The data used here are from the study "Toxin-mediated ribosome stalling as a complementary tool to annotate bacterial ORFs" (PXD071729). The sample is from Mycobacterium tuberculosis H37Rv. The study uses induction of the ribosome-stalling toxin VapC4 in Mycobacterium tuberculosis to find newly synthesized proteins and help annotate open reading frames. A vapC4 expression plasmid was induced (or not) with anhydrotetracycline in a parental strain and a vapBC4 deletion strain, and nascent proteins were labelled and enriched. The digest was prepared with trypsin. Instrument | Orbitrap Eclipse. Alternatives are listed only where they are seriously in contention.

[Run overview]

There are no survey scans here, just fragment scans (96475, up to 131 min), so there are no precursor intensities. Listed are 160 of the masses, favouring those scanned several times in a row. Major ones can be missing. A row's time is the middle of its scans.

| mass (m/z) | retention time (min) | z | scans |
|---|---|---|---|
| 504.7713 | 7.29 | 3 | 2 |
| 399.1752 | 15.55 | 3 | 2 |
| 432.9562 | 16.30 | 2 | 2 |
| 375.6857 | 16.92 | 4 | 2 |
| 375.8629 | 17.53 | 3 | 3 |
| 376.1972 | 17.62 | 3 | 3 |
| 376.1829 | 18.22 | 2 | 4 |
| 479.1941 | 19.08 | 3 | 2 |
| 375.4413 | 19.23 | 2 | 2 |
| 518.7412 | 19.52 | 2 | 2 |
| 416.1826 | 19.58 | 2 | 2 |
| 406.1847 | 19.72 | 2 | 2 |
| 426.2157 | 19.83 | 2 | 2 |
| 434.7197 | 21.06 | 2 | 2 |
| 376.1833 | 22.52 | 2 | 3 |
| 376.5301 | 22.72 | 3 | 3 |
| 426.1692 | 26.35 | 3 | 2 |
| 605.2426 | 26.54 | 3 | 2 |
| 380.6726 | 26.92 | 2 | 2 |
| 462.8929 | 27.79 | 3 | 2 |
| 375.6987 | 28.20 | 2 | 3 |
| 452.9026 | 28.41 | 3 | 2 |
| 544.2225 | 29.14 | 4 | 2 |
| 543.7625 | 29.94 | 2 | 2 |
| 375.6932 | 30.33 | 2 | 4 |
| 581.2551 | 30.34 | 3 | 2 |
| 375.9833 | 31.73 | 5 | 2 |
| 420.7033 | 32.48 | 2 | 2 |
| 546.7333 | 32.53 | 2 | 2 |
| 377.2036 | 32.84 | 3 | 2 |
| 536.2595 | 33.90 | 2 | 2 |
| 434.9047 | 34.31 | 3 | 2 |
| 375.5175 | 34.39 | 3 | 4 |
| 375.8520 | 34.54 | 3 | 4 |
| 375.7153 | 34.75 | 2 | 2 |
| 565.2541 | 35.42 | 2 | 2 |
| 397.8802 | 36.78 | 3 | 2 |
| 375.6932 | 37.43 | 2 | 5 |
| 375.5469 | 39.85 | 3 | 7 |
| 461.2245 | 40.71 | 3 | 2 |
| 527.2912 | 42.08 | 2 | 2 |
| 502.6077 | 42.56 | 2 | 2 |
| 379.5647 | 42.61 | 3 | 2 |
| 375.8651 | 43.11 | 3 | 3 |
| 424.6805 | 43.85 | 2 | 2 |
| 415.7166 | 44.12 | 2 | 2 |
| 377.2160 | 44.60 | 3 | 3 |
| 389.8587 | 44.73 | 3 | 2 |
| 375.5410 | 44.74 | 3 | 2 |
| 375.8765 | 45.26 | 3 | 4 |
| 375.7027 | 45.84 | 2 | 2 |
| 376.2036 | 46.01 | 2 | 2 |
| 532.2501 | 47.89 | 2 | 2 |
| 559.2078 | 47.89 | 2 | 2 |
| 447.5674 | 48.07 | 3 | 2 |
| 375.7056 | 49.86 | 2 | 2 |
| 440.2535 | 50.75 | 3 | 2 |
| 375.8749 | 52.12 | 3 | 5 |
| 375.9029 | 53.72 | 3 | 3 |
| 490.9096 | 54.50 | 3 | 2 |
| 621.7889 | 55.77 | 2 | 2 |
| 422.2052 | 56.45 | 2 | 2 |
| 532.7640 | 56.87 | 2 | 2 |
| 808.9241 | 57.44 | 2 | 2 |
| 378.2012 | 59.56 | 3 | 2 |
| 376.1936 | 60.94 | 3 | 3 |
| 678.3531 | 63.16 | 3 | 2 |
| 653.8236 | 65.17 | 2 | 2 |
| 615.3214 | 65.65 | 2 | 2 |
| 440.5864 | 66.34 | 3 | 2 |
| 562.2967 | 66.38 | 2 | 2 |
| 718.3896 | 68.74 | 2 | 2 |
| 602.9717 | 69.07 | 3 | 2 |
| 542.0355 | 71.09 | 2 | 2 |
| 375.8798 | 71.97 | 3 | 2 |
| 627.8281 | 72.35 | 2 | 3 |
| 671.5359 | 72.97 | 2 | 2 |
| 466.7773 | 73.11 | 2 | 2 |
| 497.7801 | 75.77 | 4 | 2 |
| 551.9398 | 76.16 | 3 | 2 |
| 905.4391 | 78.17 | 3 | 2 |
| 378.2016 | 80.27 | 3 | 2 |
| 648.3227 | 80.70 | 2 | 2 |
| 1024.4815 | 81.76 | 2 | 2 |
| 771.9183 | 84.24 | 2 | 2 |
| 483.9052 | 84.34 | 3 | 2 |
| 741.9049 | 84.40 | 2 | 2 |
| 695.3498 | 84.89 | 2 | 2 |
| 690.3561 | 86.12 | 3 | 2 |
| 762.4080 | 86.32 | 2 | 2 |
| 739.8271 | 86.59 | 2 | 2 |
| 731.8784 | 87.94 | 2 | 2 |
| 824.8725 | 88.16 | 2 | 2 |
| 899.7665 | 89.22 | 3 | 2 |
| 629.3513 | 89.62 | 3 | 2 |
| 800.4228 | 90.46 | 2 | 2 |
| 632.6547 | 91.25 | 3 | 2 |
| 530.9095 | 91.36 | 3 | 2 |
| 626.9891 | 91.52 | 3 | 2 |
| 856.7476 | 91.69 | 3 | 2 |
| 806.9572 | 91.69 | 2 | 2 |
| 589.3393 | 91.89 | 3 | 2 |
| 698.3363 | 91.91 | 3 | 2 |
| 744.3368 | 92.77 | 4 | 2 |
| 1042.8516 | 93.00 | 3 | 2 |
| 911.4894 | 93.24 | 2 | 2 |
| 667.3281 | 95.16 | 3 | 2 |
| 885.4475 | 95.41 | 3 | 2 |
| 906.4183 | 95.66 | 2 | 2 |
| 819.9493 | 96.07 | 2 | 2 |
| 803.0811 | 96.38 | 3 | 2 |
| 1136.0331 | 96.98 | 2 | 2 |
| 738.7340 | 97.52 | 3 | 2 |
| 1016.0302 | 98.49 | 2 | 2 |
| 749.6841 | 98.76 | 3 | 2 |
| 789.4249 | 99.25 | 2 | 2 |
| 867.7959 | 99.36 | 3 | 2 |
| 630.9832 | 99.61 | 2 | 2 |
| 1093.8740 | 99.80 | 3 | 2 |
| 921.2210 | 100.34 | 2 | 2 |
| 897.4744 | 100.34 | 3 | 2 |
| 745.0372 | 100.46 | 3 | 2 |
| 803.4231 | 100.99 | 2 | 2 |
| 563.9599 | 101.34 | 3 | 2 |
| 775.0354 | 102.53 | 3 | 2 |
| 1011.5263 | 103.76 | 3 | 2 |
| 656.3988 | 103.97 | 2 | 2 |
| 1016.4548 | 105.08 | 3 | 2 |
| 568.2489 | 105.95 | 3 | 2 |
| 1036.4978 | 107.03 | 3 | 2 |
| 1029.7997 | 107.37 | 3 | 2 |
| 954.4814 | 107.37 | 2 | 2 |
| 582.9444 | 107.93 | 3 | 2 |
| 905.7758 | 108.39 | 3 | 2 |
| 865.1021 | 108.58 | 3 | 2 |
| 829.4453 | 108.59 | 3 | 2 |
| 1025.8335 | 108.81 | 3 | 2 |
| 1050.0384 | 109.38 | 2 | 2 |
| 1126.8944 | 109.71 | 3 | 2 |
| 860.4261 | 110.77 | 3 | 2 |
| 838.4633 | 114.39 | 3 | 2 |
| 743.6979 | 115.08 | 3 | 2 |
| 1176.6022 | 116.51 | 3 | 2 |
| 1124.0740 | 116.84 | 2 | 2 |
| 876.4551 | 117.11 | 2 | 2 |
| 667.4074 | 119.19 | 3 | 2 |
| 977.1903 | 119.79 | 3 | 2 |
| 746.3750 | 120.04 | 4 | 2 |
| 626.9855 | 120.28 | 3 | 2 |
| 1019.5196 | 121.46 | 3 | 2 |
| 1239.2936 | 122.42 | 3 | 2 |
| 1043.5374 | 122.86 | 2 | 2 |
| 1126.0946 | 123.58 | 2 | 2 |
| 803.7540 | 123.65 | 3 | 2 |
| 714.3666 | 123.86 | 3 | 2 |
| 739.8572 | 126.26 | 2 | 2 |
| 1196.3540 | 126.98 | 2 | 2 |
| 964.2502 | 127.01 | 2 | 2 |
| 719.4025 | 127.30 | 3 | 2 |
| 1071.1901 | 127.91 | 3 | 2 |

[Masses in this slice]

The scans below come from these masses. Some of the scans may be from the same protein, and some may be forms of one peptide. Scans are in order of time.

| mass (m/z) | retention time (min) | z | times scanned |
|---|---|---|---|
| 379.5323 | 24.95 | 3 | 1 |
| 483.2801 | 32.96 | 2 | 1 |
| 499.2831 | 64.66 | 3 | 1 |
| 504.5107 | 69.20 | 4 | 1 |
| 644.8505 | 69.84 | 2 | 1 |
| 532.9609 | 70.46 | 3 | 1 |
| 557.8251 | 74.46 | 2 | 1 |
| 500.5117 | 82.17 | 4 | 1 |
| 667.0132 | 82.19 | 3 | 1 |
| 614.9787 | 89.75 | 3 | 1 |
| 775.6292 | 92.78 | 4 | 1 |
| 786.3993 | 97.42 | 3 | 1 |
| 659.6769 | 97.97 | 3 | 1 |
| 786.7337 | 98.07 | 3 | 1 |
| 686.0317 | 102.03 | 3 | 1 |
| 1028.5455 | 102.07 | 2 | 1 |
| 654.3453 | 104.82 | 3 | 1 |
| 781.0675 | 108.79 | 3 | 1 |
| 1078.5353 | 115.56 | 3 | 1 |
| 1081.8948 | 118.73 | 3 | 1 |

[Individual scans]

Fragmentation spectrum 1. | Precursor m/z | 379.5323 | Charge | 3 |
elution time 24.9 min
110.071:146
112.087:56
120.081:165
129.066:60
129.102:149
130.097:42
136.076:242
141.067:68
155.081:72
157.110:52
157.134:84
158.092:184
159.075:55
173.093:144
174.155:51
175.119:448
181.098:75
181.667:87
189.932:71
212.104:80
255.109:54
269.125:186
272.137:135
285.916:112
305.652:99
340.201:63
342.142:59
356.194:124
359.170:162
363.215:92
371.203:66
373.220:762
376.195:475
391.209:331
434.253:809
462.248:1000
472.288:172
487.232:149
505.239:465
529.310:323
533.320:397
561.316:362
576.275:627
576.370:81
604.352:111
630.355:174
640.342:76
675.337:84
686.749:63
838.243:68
Labelled peaks:
- 462.248: b4
- 434.253: a4
- 576.275: y5
- 376.195: y3
- 505.239: y4
- 175.119: y1
- 533.320: a5
- 561.316: b5
- 391.209: b3
- 136.076: Y immonium
- 158.092: y1-NH3
- 359.170: y3-NH3
- 487.232: y4-H2O
- 272.137: y2-NH3
- 363.215: a3
- 675.337: y6
- 112.087: R-NH3 immonium
- 157.110: y1-H2O
Peptide call: RAYAVAESNR, probability 99%

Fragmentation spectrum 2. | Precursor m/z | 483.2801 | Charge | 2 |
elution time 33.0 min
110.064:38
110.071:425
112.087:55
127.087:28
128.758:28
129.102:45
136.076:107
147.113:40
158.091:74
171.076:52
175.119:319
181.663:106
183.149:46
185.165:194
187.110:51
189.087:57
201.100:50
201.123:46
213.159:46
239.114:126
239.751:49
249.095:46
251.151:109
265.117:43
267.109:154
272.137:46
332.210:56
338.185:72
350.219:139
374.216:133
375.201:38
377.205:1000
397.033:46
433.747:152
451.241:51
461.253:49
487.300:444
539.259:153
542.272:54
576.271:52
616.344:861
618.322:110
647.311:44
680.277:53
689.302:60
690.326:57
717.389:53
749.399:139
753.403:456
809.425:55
Labelled peaks:
- 377.205: y6^2
- 616.344: y5
- 753.403: y6
- 487.300: y4
- 110.071: H immonium
- 175.119: y1
- 185.165: a2
- 267.109: internal-HE
- 433.747: y7^2
- 350.219: b3
- 374.216: y3
- 239.114: internal-HE-CO
- 251.151: internal-LH
- 158.091: y1-NH3
- 332.210: b3-H2O
- 112.087: R-NH3 immonium
- 461.253: b4-H2O
- 213.159: b2
Peptide call: VLHELAQR, probability 99%

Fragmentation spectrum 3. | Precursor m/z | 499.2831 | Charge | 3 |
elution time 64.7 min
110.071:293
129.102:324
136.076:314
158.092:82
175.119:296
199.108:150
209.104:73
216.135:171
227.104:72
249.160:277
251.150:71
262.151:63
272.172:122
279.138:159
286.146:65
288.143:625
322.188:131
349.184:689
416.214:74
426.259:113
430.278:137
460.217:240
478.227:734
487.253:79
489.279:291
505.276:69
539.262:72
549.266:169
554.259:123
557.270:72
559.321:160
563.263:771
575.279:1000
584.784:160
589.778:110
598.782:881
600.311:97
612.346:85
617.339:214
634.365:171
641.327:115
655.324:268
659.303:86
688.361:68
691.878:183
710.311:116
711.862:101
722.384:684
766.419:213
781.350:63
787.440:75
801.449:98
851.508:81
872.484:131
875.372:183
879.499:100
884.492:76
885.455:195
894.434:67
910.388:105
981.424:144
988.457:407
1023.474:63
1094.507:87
Labelled peaks:
- 175.119: y1
- 489.279: y4
- 617.339: y5
- 766.419: b7
- 691.878: y12^2
- 634.365: y11^2
- 879.499: b8
- 600.311: y5-NH3
- 612.346: b5
- 158.092: y1-NH3
- 851.508: a8
- 884.492: y8
- 787.440: y7
Peptide call: LDNRLPGLQSVQR, probability 90%

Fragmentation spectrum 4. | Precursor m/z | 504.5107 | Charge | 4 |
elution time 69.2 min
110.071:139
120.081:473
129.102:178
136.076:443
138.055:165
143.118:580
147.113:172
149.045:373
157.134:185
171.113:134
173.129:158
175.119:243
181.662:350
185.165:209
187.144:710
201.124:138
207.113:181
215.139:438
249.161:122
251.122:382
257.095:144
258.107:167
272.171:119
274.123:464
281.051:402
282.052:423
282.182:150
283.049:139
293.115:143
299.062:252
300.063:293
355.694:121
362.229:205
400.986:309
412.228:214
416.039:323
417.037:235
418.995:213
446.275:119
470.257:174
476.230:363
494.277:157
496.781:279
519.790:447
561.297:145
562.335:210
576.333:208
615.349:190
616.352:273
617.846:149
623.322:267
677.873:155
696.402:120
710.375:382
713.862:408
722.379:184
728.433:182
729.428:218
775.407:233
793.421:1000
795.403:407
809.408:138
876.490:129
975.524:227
Labelled peaks:
- 519.790: b9^2
- 713.862: b12^2
- 476.230: y4
- 175.119: y1
- 412.228: y4-CH4SO
- 576.333: b10^2
- 470.257: b8^2
- 272.171: y2
Peptide call: RDEATRPLVIC[Carbamidomethyl]DLGM[Oxidation]PR, probability 90%

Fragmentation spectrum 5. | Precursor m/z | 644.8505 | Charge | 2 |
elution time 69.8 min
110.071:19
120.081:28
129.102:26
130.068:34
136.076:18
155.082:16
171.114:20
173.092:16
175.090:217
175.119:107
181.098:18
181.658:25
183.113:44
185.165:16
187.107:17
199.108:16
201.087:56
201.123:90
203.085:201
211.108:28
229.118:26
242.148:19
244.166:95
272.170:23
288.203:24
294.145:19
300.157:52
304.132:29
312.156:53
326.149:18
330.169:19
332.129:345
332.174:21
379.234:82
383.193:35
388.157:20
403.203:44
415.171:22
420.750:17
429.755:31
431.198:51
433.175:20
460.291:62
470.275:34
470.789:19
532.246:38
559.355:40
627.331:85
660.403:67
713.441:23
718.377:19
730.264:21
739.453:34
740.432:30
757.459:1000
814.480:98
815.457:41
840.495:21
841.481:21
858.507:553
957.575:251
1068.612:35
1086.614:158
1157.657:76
Labelled peaks:
- 757.459: y7
- 858.507: y8
- 332.129: b3
- 957.575: y9
- 175.090: a2
- 203.085: b2
- 1086.614: y10
- 175.119: y1
- 201.123: internal-VT
- 379.234: y7^2
- 1157.657: y11
- 660.403: y6
- 460.291: y4
- 201.087: internal-AE
- 312.156: internal-EVT-H2O
- 300.157: internal-AEV
- 431.198: b4
- 403.203: a4
- 183.113: internal-VT-H2O
- 559.355: y5
- 532.246: b5
- 1068.612: y10-H2O
- 739.453: y7-H2O
- 429.755: y8^2
- 740.432: y7-NH3
- 304.132: a3
- 211.108: internal-EV-H2O
- 229.118: internal-EV
- 288.203: y2
- 841.481: y8-NH3
- 840.495: y8-H2O
- 171.114: internal-TP-CO
- 330.169: internal-EVT
- 181.098: internal-TP-H2O
- 420.750: y8-H2O^2
- 155.082: internal-TA-H2O
- 173.092: internal-TA
- 199.108: internal-TP
Peptide call: MAEVTPTVTALR, probability 99%

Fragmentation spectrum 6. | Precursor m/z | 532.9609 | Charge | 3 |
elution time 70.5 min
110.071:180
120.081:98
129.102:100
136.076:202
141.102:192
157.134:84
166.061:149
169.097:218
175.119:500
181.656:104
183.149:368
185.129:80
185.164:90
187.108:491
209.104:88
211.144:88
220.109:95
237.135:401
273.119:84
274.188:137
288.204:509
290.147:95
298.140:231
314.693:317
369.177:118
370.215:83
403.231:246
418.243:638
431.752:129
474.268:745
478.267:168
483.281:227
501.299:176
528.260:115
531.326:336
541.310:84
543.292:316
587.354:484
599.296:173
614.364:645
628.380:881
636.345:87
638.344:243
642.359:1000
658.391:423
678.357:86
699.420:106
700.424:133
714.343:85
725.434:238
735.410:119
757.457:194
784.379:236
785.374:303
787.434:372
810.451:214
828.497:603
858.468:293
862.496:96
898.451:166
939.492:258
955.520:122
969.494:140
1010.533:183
Labelled peaks:
- 642.359: b6
- 474.268: y4
- 614.364: a6
- 175.119: y1
- 587.354: y5
- 658.391: y6
- 787.434: y7
- 543.292: b5
- 858.468: y8
- 939.492: b9
- 403.231: y3
- 298.140: internal-PAE
- 810.451: b8
- 1010.533: b10
- 478.267: y9^2
- 955.520: y9
- 369.177: internal-PAEA
- 290.147: y2
- 273.119: y2-NH3
Peptide call: IRESGVPAEALALDR, probability 99%
Likely also present: YNIHANALAPIAATR [z=3] - y4 418.243, b4 528.260, y5 531.326, b5 599.296, y6 628.380, y7 699.420, b7 784.379

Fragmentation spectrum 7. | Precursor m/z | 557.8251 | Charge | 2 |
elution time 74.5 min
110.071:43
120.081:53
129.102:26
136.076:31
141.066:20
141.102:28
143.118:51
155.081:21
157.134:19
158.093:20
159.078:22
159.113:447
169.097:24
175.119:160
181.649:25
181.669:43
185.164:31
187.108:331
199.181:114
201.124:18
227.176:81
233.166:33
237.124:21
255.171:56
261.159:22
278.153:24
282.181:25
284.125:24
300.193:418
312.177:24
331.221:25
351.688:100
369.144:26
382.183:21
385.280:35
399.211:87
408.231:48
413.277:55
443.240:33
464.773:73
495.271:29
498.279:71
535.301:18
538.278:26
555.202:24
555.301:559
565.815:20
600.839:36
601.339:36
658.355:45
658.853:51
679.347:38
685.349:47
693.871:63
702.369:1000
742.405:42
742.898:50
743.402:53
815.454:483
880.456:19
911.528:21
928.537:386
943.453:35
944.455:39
Labelled peaks:
- 702.369: y6
- 555.301: y5
- 815.454: y7
- 159.113: a2
- 300.193: b3
- 928.537: y8
- 187.108: b2
- 175.119: y1
- 199.181: internal-LL-CO
- 351.688: y6^2
- 399.211: y3
- 227.176: internal-LL
- 464.773: y8^2
- 498.279: y4
- 413.277: b4
- 120.081: F immonium
- 408.231: y7^2
- 685.349: y6-NH3
- 110.071: H immonium
- 385.280: a4
- 233.166: internal-LF-CO
- 538.278: y5-NH3
- 282.181: b3-H2O
- 312.177: y2
- 169.097: b2-H2O
- 278.153: y5^2
- 261.159: internal-LF
- 382.183: y3-NH3
- 158.093: y1-NH3
Peptide call: SVLLFGVSHR, probability 99%

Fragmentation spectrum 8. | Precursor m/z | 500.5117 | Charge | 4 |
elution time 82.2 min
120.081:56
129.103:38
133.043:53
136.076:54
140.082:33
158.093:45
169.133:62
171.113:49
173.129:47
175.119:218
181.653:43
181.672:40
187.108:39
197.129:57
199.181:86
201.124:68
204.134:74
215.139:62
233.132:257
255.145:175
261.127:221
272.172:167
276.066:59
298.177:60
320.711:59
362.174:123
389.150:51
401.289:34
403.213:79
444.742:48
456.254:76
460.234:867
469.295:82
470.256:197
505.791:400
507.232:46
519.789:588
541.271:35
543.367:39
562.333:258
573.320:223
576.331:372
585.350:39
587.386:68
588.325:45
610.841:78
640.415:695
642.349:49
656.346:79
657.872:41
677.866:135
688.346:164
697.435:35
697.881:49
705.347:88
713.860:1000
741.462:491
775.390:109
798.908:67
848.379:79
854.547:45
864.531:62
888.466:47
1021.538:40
Compared with scan 4, the neutral mass is about 16.00 Da lighter. Recurring here: scan 4's b8^2, b9^2, b10^2, b12^2, y1 and y2. Moved by the same mass: that scan's y4 to 460.234.
Labelled peaks:
- 713.860: b12^2
- 460.234: y4
- 519.789: b9^2
- 576.331: b10^2
- 573.320: y5
- 175.119: y1
- 470.256: b8^2
- 255.145: y2-NH3
- 272.172: y2
- 688.346: y6
- 705.347: b12-NH3^2
- 656.346: b11^2
- 848.379: y7
- 403.213: y3
- 798.908: b14^2
- 276.066: internal-C[Carbamidomethyl]D
- 133.043: C(cam) immonium
- 389.150: internal-IC[Carbamidomethyl]D
- 171.113: internal-LG
- 158.093: y1-NH3
- 1021.538: b9-NH3
Peptide call: RDEATRPLVIC[Carbamidomethyl]DLGMPR, probability 99%
Likely also present: M[Oxidation]ITPAALLR [z=2] - b2 261.127, b3 362.174, y3 401.289, y6 640.415, y7 741.462, y8 854.547

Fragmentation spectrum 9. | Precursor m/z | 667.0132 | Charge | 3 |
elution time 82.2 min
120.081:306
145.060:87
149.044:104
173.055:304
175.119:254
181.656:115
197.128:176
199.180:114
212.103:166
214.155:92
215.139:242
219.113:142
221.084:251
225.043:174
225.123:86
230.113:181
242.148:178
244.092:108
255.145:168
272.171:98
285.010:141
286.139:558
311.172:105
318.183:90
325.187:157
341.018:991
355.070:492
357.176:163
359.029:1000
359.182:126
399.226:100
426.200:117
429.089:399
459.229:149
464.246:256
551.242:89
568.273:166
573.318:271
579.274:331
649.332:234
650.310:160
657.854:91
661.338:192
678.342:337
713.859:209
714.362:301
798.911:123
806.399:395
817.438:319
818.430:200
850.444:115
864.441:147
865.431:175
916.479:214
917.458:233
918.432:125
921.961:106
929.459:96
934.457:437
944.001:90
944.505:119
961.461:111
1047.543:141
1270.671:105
The same neutral mass as scan 8, at another charge and at about the same time. Recurring here: scan 8's b12^2, b14^2, y1, y2 and y5.
Labelled peaks:
- 714.362: b12^2 13C
- 573.318: y5
- 175.119: y1
- 713.859: b12^2
- 661.338: prec-NH3^3
- 255.145: y2-NH3
- 864.441: b15^2
- 798.911: b14^2
- 961.461: y8
- 921.961: y16^2
- 1270.671: y11
- 272.171: y2
Peptide call: RDEATRPLVIC[Carbamidomethyl]DLGMPR, probability 90%

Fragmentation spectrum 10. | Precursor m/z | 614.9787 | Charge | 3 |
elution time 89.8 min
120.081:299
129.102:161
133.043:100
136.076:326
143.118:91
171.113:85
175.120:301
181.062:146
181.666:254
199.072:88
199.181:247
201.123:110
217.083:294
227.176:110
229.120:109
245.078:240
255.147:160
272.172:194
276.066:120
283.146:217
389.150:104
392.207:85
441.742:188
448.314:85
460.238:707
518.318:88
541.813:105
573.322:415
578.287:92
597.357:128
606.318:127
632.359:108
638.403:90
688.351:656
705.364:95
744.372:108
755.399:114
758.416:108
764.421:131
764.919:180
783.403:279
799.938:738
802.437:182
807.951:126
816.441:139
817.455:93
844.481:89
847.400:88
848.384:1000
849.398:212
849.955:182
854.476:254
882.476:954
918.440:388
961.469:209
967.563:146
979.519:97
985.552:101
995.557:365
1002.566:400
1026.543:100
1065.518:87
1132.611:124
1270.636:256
Compared with scan 8, this peptide measures about 156.10 Da lighter. The peaks in common include scan 8's y1, y2, y4, y5, y6 and y7. Moved by the same mass, divided by the ion's charge: that scan's b8^2 to 392.207 (b7^2 here), b9^2 to 441.742 (b8^2 here).
Labelled peaks:
- 848.384: y7
- 882.476: b8
- 799.938: y14^2
- 460.238: y4
- 688.351: y6
- 573.322: y5
- 995.557: b9
- 175.120: y1
- 217.083: a2
- 783.403: b7
- 1270.636: b11
- 854.476: a8
- 245.078: b2
- 961.469: y8
- 272.172: y2
- 441.742: b8^2
- 764.919: y13^2 13C
- 255.147: y2-NH3
- 967.563: a9
- 764.421: y13^2
- 276.066: internal-C[Carbamidomethyl]D
- 755.399: y13-H2O^2
- 201.123: internal-DL-CO
- 229.120: internal-DL
- 389.150: internal-IC[Carbamidomethyl]D
- 133.043: C(cam) immonium
- 143.118: internal-LG-CO
- 171.113: internal-LG
- 392.207: b7^2
Peptide call: DEATRPLVIC[Carbamidomethyl]DLGMPR, probability 99%

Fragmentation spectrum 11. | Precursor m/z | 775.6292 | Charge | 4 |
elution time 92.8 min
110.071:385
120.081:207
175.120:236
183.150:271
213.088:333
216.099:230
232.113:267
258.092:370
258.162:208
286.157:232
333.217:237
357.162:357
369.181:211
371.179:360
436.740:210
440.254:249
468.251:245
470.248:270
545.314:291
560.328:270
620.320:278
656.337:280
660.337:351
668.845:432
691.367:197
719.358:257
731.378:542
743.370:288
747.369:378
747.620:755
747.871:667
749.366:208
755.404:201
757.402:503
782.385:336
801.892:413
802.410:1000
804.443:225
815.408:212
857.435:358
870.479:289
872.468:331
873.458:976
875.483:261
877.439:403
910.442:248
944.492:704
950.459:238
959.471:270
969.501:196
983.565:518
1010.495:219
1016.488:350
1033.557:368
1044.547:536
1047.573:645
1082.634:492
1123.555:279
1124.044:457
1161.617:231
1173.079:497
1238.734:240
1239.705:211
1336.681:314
Labelled peaks:
- 802.410: y8
- 873.458: y9
- 747.620: y28^4 13C
- 944.492: y10
- 747.871: y28^4 13C2
- 731.378: y7
- 1173.079: y23^2
- 668.845: y14^2
- 801.892: y16^2
- 877.439: y25^3
- 110.071: H immonium
- 747.369: y28^4
- 258.092: internal-PC[Carbamidomethyl]
- 371.179: b3
- 357.162: internal-PC[Carbamidomethyl]V
- 660.337: y6
- 1016.488: y20^2
- 782.385: y23^3
- 1336.681: y14
- 545.314: y5
- 656.337: b5
- 1123.555: y22^2
- 620.320: y13^2
- 183.150: a2
- 470.248: b4
- 719.358: b19^3
- 910.442: y26^3
- 950.459: y19-NH3^2
- 175.120: y1
- 286.157: internal-VW
- 815.408: y24^3
- 258.162: internal-VW-CO
- 749.366: y22^3
- 755.404: b6
- 969.501: b8
Peptide call: LPC[Carbamidomethyl]VWVVDVDSVQHEPSAHAAAADVEAAR, probability 99%
Likely also present: GIMSGAGTALMGIGSAR [z=2] - y7 691.367, y9 875.483, y11 1033.557, y13 1161.617

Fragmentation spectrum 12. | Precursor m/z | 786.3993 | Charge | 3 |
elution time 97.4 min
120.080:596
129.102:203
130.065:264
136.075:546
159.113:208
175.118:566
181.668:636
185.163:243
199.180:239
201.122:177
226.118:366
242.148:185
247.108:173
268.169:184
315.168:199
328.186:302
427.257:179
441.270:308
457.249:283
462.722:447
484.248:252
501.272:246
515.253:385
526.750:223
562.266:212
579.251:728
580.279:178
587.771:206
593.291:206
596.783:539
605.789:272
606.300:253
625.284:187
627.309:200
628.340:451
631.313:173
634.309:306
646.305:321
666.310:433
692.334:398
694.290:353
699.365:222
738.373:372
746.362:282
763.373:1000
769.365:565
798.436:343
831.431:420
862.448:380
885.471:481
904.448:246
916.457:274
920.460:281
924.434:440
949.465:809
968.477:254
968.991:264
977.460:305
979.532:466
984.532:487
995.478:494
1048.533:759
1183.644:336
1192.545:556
Labelled peaks:
- 763.373: y7
- 949.465: y9
- 1048.533: y10
- 579.251: y5
- 175.118: y1
- 1192.545: b13-H2O
- 596.783: b13-H2O^2
- 995.478: b10
- 885.471: y9-CH4SO
- 628.340: y6-CH4SO
- 462.722: b9^2
- 924.434: b9
- 692.334: y6
- 515.253: y5-CH4SO
- 862.448: y8
- 738.373: b7
- 798.436: y8-CH4SO
- 646.305: b14-H2O^2
- 977.460: b10-H2O
- 605.789: b13^2
- 526.750: b11^2
- 562.266: b12^2
- 625.284: b6
- 242.148: internal-ALG
Peptide call: VHSETAIDAAGASVVSVALGM[Oxidation]AER, probability 99%

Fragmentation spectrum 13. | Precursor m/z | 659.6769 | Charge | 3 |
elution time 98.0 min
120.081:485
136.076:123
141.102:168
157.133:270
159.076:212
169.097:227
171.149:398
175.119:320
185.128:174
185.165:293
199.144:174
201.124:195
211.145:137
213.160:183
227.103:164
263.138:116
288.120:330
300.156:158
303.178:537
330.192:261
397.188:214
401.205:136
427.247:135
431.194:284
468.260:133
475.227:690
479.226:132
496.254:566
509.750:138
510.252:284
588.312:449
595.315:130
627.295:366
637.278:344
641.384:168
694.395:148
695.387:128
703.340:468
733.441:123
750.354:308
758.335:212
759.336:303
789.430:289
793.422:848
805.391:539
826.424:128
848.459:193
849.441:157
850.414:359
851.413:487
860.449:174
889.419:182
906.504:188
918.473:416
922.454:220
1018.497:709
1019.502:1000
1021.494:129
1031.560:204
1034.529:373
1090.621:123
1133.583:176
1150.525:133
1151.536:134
Labelled peaks:
- 637.278: y5
- 175.119: y1
- 750.354: y6
- 185.165: a2
- 213.160: b2
- 849.441: y7
Peptide call: VLASPLVTEAM[Oxidation]VLSTC[Carbamidomethyl]NR, probability 90%
Likely also present: VVPGGGQVMMPAFDIGDAGR [z=3] - b2 199.144, y3 303.178, y5 475.227, y6 588.312, y7 703.340, y10 1018.497

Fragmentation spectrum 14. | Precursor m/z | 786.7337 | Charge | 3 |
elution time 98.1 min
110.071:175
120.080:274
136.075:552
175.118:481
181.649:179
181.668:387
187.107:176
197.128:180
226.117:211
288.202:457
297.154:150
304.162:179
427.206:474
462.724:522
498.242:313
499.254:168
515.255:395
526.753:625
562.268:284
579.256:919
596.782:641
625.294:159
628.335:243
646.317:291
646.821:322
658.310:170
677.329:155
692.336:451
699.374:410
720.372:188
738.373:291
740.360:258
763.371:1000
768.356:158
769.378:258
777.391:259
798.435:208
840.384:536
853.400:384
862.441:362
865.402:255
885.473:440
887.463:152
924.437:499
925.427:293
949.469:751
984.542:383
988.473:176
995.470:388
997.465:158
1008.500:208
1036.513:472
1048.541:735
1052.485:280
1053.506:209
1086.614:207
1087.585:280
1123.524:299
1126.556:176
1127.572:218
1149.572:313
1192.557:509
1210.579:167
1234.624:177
Labelled peaks:
- 763.371: y7
- 579.256: y5
- 949.469: y9
- 1048.541: y10
- 596.782: b13-H2O^2
- 526.753: b11^2
- 462.724: b9^2
- 1192.557: b13-H2O
- 924.437: b9
- 175.118: y1
- 427.206: b8^2
- 692.336: y6
- 885.473: y9-CH4SO
- 699.374: y7-CH4SO
- 515.255: y5-CH4SO
- 995.470: b10
- 853.400: b8
- 984.542: y10-CH4SO
- 862.441: y8
- 646.821: b14-H2O^2 13C
- 498.242: b10^2
- 1123.524: b12
- 646.317: b14-H2O^2
- 738.373: b7
- 562.268: b12^2
- 1052.485: b11
- 628.335: y6-CH4SO
- 1008.500: y21-H2O^2
- 720.372: b7-H2O
- 304.162: y2
- 1234.624: y12
- 187.107: internal-SV
- 110.071: H immonium
- 1210.579: b13
- 625.294: b6
Peptide call: VHSETAIDAAGASVVSVALGM[Oxidation]AER with an M+1 precursor, probability 99%

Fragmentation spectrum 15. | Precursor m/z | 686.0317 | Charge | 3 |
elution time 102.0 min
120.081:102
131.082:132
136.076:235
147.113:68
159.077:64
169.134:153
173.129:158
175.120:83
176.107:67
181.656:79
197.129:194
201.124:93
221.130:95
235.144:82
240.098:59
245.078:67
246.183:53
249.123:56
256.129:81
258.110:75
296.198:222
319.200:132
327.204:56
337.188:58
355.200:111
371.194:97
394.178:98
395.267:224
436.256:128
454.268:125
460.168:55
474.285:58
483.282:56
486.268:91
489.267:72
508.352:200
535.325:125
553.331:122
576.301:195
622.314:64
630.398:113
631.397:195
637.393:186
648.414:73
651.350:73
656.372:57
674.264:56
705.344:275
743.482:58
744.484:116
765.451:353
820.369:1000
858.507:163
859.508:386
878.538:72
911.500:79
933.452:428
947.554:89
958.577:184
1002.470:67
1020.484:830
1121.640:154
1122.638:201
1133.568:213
Labelled peaks:
- 820.369: y7
- 1020.484: y9
- 933.452: y8
- 705.344: y6
- 395.267: internal-PVVV
- 296.198: internal-PVV
- 1133.568: y10
- 508.352: internal-PVVVL
- 576.301: y5
- 197.129: internal-PV
- 637.393: internal-PVVVLE
- 173.129: internal-LS-CO
- 169.134: internal-PV-CO
- 131.082: a2
- 436.256: b5-H2O
- 535.325: b6-H2O
- 454.268: b5
- 553.331: b6
- 355.200: b4
- 371.194: internal-LEQ
- 201.124: internal-LS
- 256.129: b3
- 258.110: internal-EQ
- 648.414: b7-H2O
- 489.267: y4
- 147.113: y1
- 1002.470: y9-H2O
- 245.078: internal-DE
- 622.314: y11-H2O^2
- 159.077: b2
- 240.098: internal-EQ-H2O
- 337.188: b4-H2O
- 327.204: a4
- 460.168: internal-ESDQ
- 246.183: y2
Peptide call: SAPVVVLEQLSIDESDQVK, probability 99%

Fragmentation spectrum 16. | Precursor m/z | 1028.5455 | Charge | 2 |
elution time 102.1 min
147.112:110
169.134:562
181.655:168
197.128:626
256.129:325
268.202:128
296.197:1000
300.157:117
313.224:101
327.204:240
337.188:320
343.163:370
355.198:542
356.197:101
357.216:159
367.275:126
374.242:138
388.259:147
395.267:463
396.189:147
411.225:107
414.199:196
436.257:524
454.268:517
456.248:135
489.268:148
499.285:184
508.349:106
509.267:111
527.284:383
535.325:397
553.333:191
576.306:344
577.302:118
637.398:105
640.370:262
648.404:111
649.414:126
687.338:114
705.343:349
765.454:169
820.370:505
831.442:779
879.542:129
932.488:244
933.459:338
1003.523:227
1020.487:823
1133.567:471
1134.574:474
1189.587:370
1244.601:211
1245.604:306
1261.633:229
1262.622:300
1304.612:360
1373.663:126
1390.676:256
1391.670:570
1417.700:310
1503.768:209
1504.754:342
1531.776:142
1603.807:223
The same neutral mass as scan 15, at another charge and at about the same time. Recurring here: scan 15's y1, y4, y5, y6, y7, y8, y9 and y10.
Labelled peaks:
- 296.197: internal-PVV
- 1020.487: y9
- 197.128: internal-PV
- 169.134: internal-PV-CO
- 355.198: b4
- 436.257: b5-H2O
- 454.268: b5
- 820.370: y7
- 1134.574: y10 13C
- 1133.567: y10
- 395.267: internal-PVVV
- 535.325: b6-H2O
- 705.343: y6
- 576.306: y5
- 933.459: y8
- 256.129: b3
- 337.188: b4-H2O
- 1245.604: y11-NH3 13C
- 1390.676: y12
- 327.204: a4
- 1261.633: y11
- 1244.601: y11-NH3
- 1503.768: y13
- 553.333: b6
- 357.216: y3-NH3
- 489.268: y4
- 374.242: y3
- 1373.663: y12-NH3
- 687.338: y6-H2O
- 648.404: b7-H2O
- 147.112: y1
- 508.349: internal-PVVVL
- 637.398: internal-PVVVLE
Peptide call: SAPVVVLEQLSIDESDQVK, probability 99%
Likely also present: GGIDLAILDGEATPTGGMGIAK [z=2] - b4 343.163, y4 388.259, b5 456.248, b6 527.284, b7 640.370, y9 831.442, y10 932.488, y11 1003.523, y13 1189.587, y14 1304.612, y15 1417.700

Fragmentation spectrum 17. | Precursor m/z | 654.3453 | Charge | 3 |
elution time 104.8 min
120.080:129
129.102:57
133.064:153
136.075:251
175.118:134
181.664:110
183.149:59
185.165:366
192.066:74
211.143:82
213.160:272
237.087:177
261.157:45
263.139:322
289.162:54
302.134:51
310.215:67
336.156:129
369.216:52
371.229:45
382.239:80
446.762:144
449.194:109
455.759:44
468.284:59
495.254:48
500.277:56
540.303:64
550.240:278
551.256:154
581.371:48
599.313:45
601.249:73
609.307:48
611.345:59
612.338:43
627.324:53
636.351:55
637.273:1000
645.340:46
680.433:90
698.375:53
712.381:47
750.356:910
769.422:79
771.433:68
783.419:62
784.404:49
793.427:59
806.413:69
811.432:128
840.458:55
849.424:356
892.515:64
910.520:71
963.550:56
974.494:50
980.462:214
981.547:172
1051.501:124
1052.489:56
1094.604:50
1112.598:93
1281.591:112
Compared with scan 13, the neutral mass is about 15.99 Da lighter. The peaks in common include that scan's b2, y1, y5, y6 and y7.
Labelled peaks:
- 637.273: y5
- 750.356: y6
- 185.165: a2
- 849.424: y7
- 550.240: y4
- 213.160: b2
- 980.462: y8
- 175.118: y1
- 1051.501: y9
- 1281.591: y11
- 449.194: y3
- 1112.598: b11
- 680.433: b7
- 211.143: internal-PL
- 910.520: b9
- 310.215: internal-PLV
- 892.515: b9-H2O
- 540.303: internal-PLVTE
- 468.284: b5
- 183.149: internal-PL-CO
- 963.550: b10-H2O
- 289.162: y2
- 302.134: internal-TEA
- 581.371: b6
- 371.229: b4
Peptide call: VLASPLVTEAMVLSTC[Carbamidomethyl]NR, probability 99%

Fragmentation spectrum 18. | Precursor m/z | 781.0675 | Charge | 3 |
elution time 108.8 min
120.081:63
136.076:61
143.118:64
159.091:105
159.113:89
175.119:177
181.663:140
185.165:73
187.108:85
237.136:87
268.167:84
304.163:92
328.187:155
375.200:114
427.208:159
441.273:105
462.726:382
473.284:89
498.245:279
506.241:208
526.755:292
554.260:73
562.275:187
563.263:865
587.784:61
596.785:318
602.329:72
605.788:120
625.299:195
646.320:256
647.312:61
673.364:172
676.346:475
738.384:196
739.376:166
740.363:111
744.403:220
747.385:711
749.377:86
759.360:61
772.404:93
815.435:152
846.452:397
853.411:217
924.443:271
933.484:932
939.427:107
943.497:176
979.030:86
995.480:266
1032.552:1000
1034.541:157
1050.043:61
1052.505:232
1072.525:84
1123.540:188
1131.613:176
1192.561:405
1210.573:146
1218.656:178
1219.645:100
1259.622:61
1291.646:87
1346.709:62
Compared with scan 12, the neutral mass is about 16.00 Da lighter. Shared peaks include scan 12's b7, b9, b9^2, b10, b11^2, b12^2, b13^2 and y1. Shifted by that mass: scan 12's y5 to 563.263, y6 to 676.346, y7 to 747.385, y8 to 846.452, y9 to 933.484.
Labelled peaks:
- 1032.552: y10
- 933.484: y9
- 563.263: y5
- 747.385: y7
- 676.346: y6
- 1192.561: b13-H2O
- 846.452: y8
- 462.726: b9^2
- 596.785: b13-H2O^2
- 526.755: b11^2
- 498.245: b10^2
- 924.443: b9
- 995.480: b10
- 646.320: b14-H2O^2
- 1052.505: b11
- 853.411: b8
- 506.241: y4
- 738.384: b7
- 625.299: b6
- 1123.540: b12
- 562.275: b12^2
- 1218.656: y12
- 175.119: y1
- 1131.613: y11
- 739.376: b16-H2O^2
- 427.208: b8^2
- 1210.573: b13
- 605.788: b13^2
- 375.200: y3
- 304.163: y2
- 159.113: internal-SV-CO
- 237.136: b2
- 187.108: internal-SV
- 554.260: b5
- 1346.709: y14
Peptide call: VHSETAIDAAGASVVSVALGMAER, probability 99%

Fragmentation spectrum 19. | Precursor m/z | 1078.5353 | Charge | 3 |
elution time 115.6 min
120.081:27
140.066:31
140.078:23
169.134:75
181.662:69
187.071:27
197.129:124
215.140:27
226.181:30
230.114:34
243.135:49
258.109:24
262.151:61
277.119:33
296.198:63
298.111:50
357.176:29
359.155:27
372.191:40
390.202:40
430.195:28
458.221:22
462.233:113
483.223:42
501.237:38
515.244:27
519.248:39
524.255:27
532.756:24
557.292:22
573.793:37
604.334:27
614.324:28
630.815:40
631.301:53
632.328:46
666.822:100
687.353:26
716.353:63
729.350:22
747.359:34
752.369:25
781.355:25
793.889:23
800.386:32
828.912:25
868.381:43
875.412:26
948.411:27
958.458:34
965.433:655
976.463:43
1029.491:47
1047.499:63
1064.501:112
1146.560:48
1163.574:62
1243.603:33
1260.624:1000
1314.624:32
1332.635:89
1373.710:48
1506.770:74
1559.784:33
Labelled peaks:
- 1260.624: y12
- 965.433: y9
- 197.129: internal-PV
- 462.233: y4
- 1064.501: y10
- 1332.635: b12
- 169.134: internal-PV-CO
- 296.198: internal-PVV
- 1047.499: b9
- 1163.574: y11
- 262.151: y2
- 243.135: b2
- 1146.560: b10
- 1373.710: y13
- 1029.491: b9-H2O
- 632.328: b5
- 868.381: y8
- 976.463: b8
- 483.223: y9^2
- 372.191: b3-H2O
- 630.815: y12^2
- 390.202: b3
- 519.248: b4
- 501.237: b4-H2O
- 958.458: b8-H2O
- 230.114: internal-QT
- 747.359: b6
- 277.119: internal-FE
- 1559.784: y15
- 1243.603: b11-H2O
- 1314.624: b12-H2O
- 357.176: internal-LDQ
- 614.324: b5-H2O
- 359.155: internal-TAGE
- 948.411: y9-NH3
- 120.081: F immonium
- 604.334: a5
- 215.140: a2
- 187.071: internal-DA
- 687.353: y13^2
- 875.412: b7
- 781.355: y7
- 532.756: y10^2
- 258.109: internal-AGE
- 729.350: b6-H2O
Peptide call: ELFELDQTAVDAVATAGELPVVPSGFDAESR, probability 99%

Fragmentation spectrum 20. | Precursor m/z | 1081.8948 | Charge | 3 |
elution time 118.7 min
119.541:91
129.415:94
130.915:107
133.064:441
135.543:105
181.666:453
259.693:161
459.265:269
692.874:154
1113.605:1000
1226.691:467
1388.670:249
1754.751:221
Labelled peaks:
- 1113.605: y10
- 1226.691: y11
- 459.265: y4
- 1388.670: b13
Peptide call: YSEAAVEHLFAVASGLDSAVIGEQQVLGQVR, probability 60%

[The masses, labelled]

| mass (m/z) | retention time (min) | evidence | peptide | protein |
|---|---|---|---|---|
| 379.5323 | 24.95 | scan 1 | RAYAVAESNR | hemA |
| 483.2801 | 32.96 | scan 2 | VLHELAQR | hemA |
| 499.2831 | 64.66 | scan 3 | LDNRLPGLQSVQR | hemA |
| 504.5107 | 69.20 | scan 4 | RDEATRPLVIC[Carbamidomethyl]DLGM[Oxidation]PR | hemA |
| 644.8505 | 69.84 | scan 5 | MAEVTPTVTALR | hemA |
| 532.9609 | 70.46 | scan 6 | IRESGVPAEALALDR | hemA |
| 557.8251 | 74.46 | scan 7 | SVLLFGVSHR | hemA |
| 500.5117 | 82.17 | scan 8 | RDEATRPLVIC[Carbamidomethyl]DLGMPR | hemA |
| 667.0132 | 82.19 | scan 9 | RDEATRPLVIC[Carbamidomethyl]DLGMPR | hemA |
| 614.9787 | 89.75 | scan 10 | DEATRPLVIC[Carbamidomethyl]DLGMPR | hemA |
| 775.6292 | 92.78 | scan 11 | LPC[Carbamidomethyl]VWVVDVDSVQHEPSAHAAAADVEAAR | hemA |
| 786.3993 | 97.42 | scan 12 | VHSETAIDAAGASVVSVALGM[Oxidation]AER | hemA |
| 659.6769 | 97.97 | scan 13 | VLASPLVTEAM[Oxidation]VLSTC[Carbamidomethyl]NR | hemA |
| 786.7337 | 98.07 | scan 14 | VHSETAIDAAGASVVSVALGM[Oxidation]AER with an M+1 precursor | hemA |
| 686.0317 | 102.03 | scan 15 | SAPVVVLEQLSIDESDQVK | hemA |
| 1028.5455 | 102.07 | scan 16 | SAPVVVLEQLSIDESDQVK | hemA |
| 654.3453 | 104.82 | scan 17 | VLASPLVTEAMVLSTC[Carbamidomethyl]NR | hemA |
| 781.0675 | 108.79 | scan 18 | VHSETAIDAAGASVVSVALGMAER | hemA |
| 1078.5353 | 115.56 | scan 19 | ELFELDQTAVDAVATAGELPVVPSGFDAESR | hemA |
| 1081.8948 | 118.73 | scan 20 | YSEAAVEHLFAVASGLDSAVIGEQQVLGQVR (uncertain) | hemA, if the peptide is right |

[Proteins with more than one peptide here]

- Scans 1, 2, 3, 4, 5, 6, 7, 8, 9, 10, 11, 12, 13, 14, 15, 16, 17, 18 and 19: 13 peptides of Glutamyl-tRNA reductase (hemA, P9WMP7). These scans cover residues 2-30, 35-52, 123-132, 137-144, 152-175, 226-240, 276-292, 301-329, 345-356, 370-382 and 422-452 of its 468 residues. Scan 20 may belong here too.